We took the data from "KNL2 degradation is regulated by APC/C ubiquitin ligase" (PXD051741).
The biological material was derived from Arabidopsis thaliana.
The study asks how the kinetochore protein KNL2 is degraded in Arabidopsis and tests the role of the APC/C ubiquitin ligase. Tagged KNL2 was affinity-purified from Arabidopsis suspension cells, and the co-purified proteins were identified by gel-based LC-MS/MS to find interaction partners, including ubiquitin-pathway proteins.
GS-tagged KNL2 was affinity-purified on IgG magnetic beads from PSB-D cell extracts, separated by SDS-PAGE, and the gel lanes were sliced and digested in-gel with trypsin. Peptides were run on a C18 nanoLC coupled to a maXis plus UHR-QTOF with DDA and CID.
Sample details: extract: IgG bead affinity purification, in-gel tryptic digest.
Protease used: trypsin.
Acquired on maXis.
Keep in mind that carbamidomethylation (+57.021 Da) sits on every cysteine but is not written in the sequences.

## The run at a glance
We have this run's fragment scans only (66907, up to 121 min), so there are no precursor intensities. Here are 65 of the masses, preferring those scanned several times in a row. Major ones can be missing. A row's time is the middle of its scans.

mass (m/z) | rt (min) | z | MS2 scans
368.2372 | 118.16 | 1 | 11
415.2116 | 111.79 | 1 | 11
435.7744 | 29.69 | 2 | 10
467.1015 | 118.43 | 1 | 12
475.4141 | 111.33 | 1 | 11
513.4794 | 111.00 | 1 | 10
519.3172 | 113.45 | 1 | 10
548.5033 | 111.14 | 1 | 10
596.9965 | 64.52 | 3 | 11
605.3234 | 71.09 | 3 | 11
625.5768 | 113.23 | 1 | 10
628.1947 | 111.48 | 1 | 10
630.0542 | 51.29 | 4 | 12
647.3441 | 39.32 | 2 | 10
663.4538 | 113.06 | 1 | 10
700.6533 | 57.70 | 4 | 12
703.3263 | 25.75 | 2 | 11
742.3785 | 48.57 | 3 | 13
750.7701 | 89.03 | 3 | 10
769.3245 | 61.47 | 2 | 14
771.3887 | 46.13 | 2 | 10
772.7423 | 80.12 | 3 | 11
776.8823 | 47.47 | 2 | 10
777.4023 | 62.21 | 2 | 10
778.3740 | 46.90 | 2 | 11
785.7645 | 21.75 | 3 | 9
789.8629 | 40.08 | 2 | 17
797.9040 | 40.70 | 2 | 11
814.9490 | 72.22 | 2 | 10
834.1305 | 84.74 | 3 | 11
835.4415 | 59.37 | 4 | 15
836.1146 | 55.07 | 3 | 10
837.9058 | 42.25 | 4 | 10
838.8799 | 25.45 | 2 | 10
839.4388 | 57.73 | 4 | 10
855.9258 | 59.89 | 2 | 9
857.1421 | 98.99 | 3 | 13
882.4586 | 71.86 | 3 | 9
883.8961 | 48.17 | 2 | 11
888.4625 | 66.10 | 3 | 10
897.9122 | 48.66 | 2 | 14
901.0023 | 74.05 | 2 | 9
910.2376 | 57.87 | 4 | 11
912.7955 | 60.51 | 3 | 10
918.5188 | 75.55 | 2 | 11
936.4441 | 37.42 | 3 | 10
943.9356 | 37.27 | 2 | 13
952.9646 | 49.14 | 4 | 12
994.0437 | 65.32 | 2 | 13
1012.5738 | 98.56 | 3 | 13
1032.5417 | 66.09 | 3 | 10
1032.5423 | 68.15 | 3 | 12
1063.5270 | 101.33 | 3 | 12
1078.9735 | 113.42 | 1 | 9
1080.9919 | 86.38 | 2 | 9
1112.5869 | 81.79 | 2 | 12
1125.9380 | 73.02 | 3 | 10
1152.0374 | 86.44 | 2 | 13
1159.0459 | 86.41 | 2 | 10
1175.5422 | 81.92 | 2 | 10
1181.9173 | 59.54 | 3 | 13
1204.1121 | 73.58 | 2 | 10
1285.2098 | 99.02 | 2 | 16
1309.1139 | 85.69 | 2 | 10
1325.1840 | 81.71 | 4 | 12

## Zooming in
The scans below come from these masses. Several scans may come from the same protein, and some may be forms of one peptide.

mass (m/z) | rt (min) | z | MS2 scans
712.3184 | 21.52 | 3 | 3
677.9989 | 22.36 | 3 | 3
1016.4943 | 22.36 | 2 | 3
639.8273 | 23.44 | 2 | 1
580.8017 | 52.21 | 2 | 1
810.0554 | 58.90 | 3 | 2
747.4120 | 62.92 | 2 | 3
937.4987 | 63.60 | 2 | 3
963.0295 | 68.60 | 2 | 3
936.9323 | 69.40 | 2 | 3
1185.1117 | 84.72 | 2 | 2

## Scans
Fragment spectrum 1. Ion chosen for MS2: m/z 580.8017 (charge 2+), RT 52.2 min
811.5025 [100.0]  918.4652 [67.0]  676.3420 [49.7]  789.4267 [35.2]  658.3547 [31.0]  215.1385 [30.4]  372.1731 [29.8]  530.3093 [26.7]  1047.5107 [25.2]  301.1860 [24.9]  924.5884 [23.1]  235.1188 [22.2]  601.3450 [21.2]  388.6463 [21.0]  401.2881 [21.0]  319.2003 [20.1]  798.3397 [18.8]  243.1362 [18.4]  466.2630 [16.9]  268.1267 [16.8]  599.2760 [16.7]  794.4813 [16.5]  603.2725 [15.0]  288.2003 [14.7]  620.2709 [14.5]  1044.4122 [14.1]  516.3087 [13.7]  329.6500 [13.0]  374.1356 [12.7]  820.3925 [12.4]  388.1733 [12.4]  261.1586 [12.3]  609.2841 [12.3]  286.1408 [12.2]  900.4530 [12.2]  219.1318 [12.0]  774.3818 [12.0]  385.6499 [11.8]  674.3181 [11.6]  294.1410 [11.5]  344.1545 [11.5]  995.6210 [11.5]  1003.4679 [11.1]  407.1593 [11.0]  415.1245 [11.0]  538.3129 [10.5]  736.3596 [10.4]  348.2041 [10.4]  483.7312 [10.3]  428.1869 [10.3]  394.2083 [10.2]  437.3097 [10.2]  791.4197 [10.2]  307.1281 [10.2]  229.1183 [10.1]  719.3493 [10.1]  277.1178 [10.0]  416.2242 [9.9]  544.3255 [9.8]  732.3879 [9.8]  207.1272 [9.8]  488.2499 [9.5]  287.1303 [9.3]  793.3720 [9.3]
Proposed peptides: {"LEEICDLLR": 0.99}
From: Protein MODIFIED TRANSPORT TO THE VACUOLE 1 (MTV1, Q9C5H4)
Annotated peaks: y2 at 288.20, y3 at 401.29, y4 at 516.31, y5 at 676.34, y6 at 789.43, y7 at 918.47, y8 at 1047.51, b2 at 243.14, b3 at 372.17, y7-H2O at 900.45, a2 at 215.14

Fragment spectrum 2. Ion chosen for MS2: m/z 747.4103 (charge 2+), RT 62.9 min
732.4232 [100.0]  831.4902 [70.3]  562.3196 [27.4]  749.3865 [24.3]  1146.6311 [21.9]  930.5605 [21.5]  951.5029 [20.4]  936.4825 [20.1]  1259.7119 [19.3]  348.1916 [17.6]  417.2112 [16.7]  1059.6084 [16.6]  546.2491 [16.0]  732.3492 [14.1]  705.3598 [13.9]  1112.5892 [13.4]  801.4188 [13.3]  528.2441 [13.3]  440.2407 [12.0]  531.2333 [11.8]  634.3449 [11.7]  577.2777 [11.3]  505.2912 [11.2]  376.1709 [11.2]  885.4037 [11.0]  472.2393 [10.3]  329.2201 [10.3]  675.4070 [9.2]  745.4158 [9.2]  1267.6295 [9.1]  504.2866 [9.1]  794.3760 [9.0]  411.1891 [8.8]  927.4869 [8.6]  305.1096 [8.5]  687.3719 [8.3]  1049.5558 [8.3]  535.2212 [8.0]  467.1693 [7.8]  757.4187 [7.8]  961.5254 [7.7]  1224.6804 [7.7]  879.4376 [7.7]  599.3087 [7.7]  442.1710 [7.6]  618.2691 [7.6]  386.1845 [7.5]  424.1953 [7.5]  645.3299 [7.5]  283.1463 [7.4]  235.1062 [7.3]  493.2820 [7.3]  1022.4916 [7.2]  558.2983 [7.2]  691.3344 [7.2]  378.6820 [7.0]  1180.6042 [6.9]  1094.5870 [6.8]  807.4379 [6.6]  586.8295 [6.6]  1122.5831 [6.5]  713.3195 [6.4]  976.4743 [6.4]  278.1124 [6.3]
Proposed peptides: {"SFLSEVVGIGSASIK": 0.90}
From: Protein MODIFIED TRANSPORT TO THE VACUOLE 1 (MTV1, Q9C5H4)
Annotated peaks: y5 at 505.29, y6 at 562.32, y7 at 675.41, y8 at 732.42, y9 at 831.49, y10 at 930.56, y11 at 1059.61, y12 at 1146.63, y13 at 1259.71, b2 at 235.11, b3 at 348.19, y3-H2O at 329.22, b4-H2O at 417.21, b5-H2O at 546.25, b6-H2O at 645.33, b8-H2O at 801.42

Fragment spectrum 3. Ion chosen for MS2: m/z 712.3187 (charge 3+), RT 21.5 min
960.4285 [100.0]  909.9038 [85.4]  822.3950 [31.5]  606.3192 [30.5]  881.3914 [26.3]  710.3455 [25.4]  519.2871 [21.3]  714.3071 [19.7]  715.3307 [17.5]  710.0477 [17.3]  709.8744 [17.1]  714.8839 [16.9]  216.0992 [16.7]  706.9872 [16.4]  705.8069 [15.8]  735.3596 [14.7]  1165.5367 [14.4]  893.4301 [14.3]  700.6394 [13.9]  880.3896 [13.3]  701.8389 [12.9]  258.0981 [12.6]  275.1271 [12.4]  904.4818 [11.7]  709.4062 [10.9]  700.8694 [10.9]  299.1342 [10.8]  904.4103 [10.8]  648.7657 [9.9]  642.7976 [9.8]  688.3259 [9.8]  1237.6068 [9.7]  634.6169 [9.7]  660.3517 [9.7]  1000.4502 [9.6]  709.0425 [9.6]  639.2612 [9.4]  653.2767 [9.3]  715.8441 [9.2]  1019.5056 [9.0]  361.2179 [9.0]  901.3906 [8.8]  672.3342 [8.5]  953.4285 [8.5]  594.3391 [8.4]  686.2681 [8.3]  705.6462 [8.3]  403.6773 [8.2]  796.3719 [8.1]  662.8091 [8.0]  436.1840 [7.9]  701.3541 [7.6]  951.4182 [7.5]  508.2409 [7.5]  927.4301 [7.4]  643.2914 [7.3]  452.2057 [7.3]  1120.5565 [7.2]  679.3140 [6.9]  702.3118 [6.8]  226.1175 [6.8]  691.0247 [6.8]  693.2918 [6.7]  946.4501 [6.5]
Proposed peptides: {"NTTGGSWGHASGEASESSASVR": 0.90}
From: Protein MODIFIED TRANSPORT TO THE VACUOLE 1 (MTV1, Q9C5H4)
Annotated peaks: y3 at 361.22, y5 at 519.29, y6 at 606.32, y7 at 735.36, y8 at 822.40, y9 at 893.43, y18²⁺ at 881.39, y19²⁺ at 909.90, y20²⁺ at 960.43, b2 at 216.10, y19-NH3²⁺ at 901.39, b3-H2O at 299.13, b14-NH3²⁺ at 648.77, internal WGHA at 452.21

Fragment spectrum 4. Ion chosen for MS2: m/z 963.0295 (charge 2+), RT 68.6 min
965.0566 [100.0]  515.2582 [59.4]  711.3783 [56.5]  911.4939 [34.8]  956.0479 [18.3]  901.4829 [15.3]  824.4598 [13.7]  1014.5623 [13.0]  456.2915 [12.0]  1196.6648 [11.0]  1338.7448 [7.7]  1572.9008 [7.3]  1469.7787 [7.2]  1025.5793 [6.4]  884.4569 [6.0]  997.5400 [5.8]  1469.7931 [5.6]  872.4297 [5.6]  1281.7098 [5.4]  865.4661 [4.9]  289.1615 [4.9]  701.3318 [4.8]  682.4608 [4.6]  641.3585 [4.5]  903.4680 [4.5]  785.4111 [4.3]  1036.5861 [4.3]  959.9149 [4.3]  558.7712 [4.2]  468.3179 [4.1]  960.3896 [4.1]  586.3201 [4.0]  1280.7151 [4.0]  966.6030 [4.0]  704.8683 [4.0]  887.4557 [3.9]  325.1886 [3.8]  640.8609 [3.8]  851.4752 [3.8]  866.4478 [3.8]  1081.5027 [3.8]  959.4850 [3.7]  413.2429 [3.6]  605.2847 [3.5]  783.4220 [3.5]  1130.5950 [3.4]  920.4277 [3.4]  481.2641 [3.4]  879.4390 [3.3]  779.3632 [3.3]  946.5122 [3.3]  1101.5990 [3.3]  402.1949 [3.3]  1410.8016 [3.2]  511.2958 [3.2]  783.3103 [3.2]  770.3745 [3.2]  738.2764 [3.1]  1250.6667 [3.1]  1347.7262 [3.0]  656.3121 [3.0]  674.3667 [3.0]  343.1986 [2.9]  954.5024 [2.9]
Proposed peptides: {"ALLSAMSNLISLPVPENR": 0.99}
From: Rab escort protein 1 (REP, Q8LLD4)
Annotated peaks: y2 at 289.16, y4 at 515.26, y6 at 711.38, y7 at 824.46, y8 at 911.49, y12 at 1338.74, y13 at 1469.78, b9 at 901.48, b10 at 1014.56, b11 at 1101.60, b14 at 1410.80, b9-NH3 at 884.46, b10-NH3 at 997.54, b12-H2O at 1196.66

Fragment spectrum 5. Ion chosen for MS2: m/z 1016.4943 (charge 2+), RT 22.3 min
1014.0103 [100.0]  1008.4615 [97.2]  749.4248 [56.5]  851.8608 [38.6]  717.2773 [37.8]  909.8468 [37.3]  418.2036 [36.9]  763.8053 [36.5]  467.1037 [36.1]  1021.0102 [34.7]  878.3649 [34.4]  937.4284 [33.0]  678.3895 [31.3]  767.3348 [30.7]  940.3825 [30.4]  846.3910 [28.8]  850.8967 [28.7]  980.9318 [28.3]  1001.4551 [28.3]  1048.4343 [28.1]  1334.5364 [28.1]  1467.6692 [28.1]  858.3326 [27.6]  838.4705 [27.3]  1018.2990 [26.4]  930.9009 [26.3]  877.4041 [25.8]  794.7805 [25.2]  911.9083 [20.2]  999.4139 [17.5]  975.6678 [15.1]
Proposed peptides: {"LVQSHLASSTENDDSTTVK": 0.90}
From: a variant or close relative of Rab escort protein 1 (REP, Q8LLD4)
Annotated peaks: y14 at 1467.67, y16²⁺ at 846.39, b6 at 678.39, b7 at 749.42

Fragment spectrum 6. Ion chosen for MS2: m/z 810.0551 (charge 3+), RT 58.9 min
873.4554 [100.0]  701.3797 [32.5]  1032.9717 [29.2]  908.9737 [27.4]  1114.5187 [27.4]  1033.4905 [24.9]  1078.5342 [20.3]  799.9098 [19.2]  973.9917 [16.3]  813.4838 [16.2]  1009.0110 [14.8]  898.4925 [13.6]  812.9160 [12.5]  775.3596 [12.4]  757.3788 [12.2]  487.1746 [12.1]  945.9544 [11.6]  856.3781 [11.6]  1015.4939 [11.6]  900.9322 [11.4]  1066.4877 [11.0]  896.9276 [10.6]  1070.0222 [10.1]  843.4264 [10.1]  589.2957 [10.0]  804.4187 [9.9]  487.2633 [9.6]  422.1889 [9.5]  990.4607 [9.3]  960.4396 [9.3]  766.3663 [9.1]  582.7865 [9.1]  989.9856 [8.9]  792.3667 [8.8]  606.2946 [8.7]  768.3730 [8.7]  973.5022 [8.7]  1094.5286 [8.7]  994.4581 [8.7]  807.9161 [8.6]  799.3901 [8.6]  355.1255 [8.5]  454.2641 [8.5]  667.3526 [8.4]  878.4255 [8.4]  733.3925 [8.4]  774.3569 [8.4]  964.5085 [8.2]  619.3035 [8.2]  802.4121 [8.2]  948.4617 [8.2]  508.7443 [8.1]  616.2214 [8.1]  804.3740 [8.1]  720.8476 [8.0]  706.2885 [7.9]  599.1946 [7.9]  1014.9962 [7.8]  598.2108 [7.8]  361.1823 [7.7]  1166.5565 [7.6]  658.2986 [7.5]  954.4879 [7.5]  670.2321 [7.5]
Proposed peptides: {"SLYSSVEISSFESEILEEHSR": 0.90}
From: Rab escort protein 1 (REP, Q8LLD4)
Annotated peaks: y13²⁺ at 775.36, y16²⁺ at 945.95, y19²⁺ at 1114.52, b7 at 766.37, b6-H2O at 619.30, b9-H2O at 948.46, prec-NH3³⁺ at 804.37

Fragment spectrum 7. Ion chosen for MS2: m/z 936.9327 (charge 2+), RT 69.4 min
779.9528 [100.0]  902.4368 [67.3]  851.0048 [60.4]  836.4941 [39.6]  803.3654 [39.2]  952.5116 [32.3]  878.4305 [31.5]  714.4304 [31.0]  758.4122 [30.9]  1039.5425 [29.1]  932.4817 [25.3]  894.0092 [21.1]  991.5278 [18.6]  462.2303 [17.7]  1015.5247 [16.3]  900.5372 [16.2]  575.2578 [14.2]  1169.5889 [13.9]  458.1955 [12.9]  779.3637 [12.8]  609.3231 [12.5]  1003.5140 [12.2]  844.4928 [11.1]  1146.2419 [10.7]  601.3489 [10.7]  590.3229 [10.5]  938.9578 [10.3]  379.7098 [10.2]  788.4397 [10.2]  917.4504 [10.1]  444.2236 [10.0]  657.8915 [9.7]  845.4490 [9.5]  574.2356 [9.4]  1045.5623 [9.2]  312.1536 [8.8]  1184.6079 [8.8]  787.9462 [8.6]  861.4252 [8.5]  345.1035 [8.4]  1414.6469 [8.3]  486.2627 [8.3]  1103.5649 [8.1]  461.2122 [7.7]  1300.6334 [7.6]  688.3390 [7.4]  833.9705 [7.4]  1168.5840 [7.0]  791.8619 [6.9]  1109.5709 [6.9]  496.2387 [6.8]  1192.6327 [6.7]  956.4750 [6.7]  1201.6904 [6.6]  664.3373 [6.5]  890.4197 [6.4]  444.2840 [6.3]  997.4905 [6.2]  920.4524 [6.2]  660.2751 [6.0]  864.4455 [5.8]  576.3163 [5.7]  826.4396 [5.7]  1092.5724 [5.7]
Proposed peptides: {"ISEEDMESPFVDFLSK": 0.90}
From: Rab escort protein 1 (REP, Q8LLD4)
Annotated peaks: y5 at 609.32, y8 at 952.51, y9 at 1039.54, y10 at 1168.58, y12 at 1414.65, b5 at 574.24, b3-H2O at 312.15

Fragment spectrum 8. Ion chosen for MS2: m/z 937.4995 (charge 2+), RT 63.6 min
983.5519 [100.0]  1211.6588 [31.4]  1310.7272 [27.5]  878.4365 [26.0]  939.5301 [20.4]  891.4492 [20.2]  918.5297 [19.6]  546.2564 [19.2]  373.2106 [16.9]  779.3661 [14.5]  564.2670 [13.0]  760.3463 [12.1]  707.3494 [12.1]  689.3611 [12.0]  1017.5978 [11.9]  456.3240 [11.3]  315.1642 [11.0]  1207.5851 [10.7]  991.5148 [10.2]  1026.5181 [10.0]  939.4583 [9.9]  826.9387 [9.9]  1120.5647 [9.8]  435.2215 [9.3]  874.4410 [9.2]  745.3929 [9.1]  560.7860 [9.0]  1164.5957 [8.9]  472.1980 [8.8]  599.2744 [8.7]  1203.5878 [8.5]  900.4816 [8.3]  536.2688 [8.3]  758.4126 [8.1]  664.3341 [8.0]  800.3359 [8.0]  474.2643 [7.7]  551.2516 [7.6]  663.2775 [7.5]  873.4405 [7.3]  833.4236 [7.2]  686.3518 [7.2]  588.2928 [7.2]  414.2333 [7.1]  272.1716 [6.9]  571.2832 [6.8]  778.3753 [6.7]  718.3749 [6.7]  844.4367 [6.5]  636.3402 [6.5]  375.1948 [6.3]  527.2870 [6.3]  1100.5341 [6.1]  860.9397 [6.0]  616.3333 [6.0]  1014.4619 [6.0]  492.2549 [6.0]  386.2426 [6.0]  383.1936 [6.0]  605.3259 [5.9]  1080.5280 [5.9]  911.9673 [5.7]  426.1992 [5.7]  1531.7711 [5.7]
Proposed peptides: {"ETLGYVDIPVVDVVNNK": 0.90}
From: Synaptotagmin-1 (SYT1, Q9SKR2)
Annotated peaks: y3 at 375.19, y4 at 474.26, y9 at 983.55, y11 at 1211.66, y12 at 1310.73, b5 at 564.27, b7 at 778.38, b8 at 891.45, b4-H2O at 383.19, b5-H2O at 546.26, b7-H2O at 760.35, b8-H2O at 873.44, a5 at 536.27, internal TLGY at 435.22

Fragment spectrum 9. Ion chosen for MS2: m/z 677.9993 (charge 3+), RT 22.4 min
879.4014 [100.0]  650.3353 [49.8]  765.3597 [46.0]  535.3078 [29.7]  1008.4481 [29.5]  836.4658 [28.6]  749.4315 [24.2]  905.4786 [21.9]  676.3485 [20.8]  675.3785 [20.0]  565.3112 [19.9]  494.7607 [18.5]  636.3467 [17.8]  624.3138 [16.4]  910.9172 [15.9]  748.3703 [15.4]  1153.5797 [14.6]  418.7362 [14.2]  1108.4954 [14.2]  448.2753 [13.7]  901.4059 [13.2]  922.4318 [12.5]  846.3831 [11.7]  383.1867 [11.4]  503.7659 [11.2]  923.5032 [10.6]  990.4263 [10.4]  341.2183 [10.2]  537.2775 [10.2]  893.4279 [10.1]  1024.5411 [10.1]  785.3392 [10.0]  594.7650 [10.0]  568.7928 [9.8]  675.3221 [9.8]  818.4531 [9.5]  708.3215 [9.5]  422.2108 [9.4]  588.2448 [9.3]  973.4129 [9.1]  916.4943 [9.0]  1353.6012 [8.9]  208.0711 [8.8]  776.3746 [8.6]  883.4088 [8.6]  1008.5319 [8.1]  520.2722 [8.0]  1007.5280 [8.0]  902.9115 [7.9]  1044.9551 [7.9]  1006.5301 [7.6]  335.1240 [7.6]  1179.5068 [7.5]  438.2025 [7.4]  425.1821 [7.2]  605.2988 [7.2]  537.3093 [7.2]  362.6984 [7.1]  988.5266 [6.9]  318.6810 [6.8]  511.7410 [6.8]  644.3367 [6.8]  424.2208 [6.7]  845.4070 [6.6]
Proposed peptides: {"LVQSHLASSTENDDSTTVK": 0.98}
From: a variant or close relative of Rab escort protein 1 (REP, Q8LLD4)
Annotated peaks: y4 at 448.28, y5 at 535.31, y6 at 650.34, y7 at 765.36, y7²⁺ at 383.19, y8 at 879.40, y9 at 1008.45, y16²⁺ at 846.38, b3 at 341.22, b5 at 565.31, b7 at 749.43, b8 at 836.47, b8²⁺ at 418.74, b9 at 923.50, b10 at 1024.54, b11 at 1153.58, y9-H2O at 990.43, y11-NH3 at 1179.51, y17-H2O²⁺ at 901.41, b8-H2O at 818.45, b9-H2O at 905.48, b10-H2O at 1006.53, b10-NH3 at 1007.53, b10-H2O²⁺ at 503.77, b11-NH3²⁺ at 568.79, b10-NH3 iso1 at 1008.53

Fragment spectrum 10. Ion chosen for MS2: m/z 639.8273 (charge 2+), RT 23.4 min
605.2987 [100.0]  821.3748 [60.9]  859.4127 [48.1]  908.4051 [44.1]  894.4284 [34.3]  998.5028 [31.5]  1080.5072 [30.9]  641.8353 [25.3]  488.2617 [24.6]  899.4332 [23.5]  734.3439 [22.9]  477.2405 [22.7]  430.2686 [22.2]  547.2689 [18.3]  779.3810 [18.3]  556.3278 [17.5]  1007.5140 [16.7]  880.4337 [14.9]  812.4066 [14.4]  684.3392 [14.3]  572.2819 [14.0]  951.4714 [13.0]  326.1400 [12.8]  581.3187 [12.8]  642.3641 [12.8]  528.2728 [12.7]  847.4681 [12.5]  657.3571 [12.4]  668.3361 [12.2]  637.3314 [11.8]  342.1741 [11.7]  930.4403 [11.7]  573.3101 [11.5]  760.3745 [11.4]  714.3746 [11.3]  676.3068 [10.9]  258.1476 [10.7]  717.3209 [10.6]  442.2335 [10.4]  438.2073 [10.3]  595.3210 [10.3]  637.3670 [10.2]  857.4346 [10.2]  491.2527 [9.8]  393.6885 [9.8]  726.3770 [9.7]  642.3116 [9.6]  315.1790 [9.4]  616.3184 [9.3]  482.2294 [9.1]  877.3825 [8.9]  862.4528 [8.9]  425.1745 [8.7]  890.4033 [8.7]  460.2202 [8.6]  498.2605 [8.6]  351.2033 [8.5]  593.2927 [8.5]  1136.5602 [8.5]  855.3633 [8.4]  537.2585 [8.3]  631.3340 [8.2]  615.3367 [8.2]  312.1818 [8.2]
Proposed peptides: {"VVEATYQHFGK": 0.90}
From: 2,4-dienoyl-CoA reductase [(3E)-enoyl-CoA-producing] (AXX17_At3g12850, A0A178V7H2)
Annotated peaks: y3 at 351.20, y4 at 488.26, y5 at 616.32, y6 at 779.38, y7 at 880.43, y8 at 951.47, y9 at 1080.51

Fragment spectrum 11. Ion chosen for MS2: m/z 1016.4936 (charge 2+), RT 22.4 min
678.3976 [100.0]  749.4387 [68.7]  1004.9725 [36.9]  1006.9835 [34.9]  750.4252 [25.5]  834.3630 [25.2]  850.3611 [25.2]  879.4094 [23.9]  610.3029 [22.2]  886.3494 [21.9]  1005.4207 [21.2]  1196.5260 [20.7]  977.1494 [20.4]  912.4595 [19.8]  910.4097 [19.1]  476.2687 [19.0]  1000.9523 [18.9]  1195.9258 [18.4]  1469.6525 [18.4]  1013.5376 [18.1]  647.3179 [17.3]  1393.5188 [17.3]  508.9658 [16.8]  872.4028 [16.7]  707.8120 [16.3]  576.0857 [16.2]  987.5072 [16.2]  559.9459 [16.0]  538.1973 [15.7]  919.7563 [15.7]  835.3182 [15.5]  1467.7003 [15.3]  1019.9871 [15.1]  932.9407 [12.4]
Same precursor as scan 5 and at about the same time. Recurring here: scan 5's b6, b7 and y14.
Proposed peptides: {"LVQSHLASSTENDDSTTVK": 0.90}
From: a variant or close relative of Rab escort protein 1 (REP, Q8LLD4)
Annotated peaks: y8 at 879.41, y11 at 1196.53, y14 at 1467.70, y17²⁺ at 910.41, b6 at 678.40, b7 at 749.44, b16-H2O²⁺ at 834.36

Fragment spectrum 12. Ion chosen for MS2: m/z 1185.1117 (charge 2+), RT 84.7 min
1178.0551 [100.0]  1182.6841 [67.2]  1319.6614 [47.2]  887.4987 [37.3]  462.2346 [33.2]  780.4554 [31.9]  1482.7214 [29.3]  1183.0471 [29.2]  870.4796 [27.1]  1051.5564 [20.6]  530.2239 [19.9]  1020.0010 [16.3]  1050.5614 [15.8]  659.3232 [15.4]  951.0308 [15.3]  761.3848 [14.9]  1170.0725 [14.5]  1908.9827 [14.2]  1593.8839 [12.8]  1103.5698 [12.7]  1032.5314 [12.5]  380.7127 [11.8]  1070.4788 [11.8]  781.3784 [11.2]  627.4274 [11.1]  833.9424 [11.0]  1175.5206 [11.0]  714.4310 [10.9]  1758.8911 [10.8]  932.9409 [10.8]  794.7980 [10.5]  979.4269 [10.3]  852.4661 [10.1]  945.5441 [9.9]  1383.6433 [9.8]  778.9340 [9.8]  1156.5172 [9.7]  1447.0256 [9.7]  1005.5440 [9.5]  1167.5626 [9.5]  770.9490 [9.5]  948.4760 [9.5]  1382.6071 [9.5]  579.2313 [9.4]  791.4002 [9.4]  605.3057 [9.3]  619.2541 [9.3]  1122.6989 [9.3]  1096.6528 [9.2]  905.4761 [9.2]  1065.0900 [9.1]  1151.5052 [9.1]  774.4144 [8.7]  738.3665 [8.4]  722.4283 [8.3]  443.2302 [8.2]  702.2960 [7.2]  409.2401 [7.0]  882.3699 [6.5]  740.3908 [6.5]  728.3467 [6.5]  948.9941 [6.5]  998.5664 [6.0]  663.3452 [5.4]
Proposed peptides: {"FSNALGALIYPIYGQGELPQAF": 0.60, "other": 0.40}
From: Rab escort protein 1 (REP, Q8LLD4), if the peptide is right
Annotated peaks: y4 at 462.23, y7 at 761.38, y12 at 1319.66, y13 at 1482.72, b8 at 774.41, b9 at 887.50, b10 at 1050.56, b9-NH3 at 870.48, b10 iso1 at 1051.56

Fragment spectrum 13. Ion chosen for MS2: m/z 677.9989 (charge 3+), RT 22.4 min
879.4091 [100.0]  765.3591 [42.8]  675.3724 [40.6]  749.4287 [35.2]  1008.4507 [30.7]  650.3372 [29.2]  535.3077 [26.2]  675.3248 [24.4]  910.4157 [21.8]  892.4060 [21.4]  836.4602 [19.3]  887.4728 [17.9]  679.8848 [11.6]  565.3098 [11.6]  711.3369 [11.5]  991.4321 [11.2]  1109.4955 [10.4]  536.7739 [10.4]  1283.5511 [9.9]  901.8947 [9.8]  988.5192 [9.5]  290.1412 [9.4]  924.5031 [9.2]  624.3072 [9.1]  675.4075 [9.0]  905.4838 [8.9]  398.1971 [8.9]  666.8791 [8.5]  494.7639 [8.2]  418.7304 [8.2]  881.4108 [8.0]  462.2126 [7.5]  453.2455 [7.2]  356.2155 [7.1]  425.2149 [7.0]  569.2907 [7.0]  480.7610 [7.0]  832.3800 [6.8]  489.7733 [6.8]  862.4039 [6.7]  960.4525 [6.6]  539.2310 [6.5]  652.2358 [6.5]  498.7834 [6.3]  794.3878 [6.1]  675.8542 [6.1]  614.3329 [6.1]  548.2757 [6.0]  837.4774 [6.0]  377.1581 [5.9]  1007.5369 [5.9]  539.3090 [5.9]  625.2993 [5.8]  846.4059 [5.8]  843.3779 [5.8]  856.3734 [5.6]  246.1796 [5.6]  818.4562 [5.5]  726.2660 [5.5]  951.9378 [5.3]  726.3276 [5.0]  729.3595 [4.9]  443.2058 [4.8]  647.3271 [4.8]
The same precursor as scan 9 and at about the same time. Shared peaks include that scan's b7, b8, b8²⁺, y5, y6, y7, y8 and y9.
Proposed peptides: {"LVQSHLASSTENDDSTTVK": 0.99}
From: a variant or close relative of Rab escort protein 1 (REP, Q8LLD4)
Annotated peaks: y2 at 246.18, y5 at 535.31, y6 at 650.34, y7 at 765.36, y8 at 879.41, y9 at 1008.45, y10 at 1109.50, y12 at 1283.55, y16²⁺ at 846.41, y17²⁺ at 910.42, b5 at 565.31, b7 at 749.43, b8 at 836.46, b8²⁺ at 418.73, b16²⁺ at 843.38, y9-NH3 at 991.43, y17-NH3²⁺ at 901.89, b5-NH3 at 548.28, b8-H2O at 818.46, b9-H2O at 905.48, b9-H2O²⁺ at 453.25

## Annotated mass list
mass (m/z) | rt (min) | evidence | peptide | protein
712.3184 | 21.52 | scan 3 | NTTGGSWGHASGEASESSASVR | MTV1
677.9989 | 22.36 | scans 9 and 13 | LVQSHLASSTENDDSTTVK | a variant or close relative of REP
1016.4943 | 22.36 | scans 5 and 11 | LVQSHLASSTENDDSTTVK | a variant or close relative of REP
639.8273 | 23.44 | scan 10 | VVEATYQHFGK | 2,4-dienoyl-CoA reductase [(3E)-enoyl-CoA-producing] (A0A178V7H2)
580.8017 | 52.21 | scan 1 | LEEICDLLR | MTV1
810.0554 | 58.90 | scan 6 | SLYSSVEISSFESEILEEHSR | REP
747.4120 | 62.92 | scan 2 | SFLSEVVGIGSASIK | MTV1
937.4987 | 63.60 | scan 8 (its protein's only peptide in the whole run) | ETLGYVDIPVVDVVNNK | SYT1 (rests on one peptide)
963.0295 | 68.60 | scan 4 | ALLSAMSNLISLPVPENR | REP
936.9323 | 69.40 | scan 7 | ISEEDMESPFVDFLSK | REP
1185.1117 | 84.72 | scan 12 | FSNALGALIYPIYGQGELPQAF (uncertain) | REP, if the peptide is right

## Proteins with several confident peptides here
- Scans 1, 2 and 3: 3 peptides of Protein MODIFIED TRANSPORT TO THE VACUOLE 1 (MTV1, Q9C5H4). These scans cover residues 33-41, 165-179 and 236-257 of its 690 residues.
- Scans 4, 5, 6, 7, 9, 11 and 13: 4 peptides of Rab escort protein 1 (REP, Q8LLD4) or of its close relatives. Scan 12 may belong here too.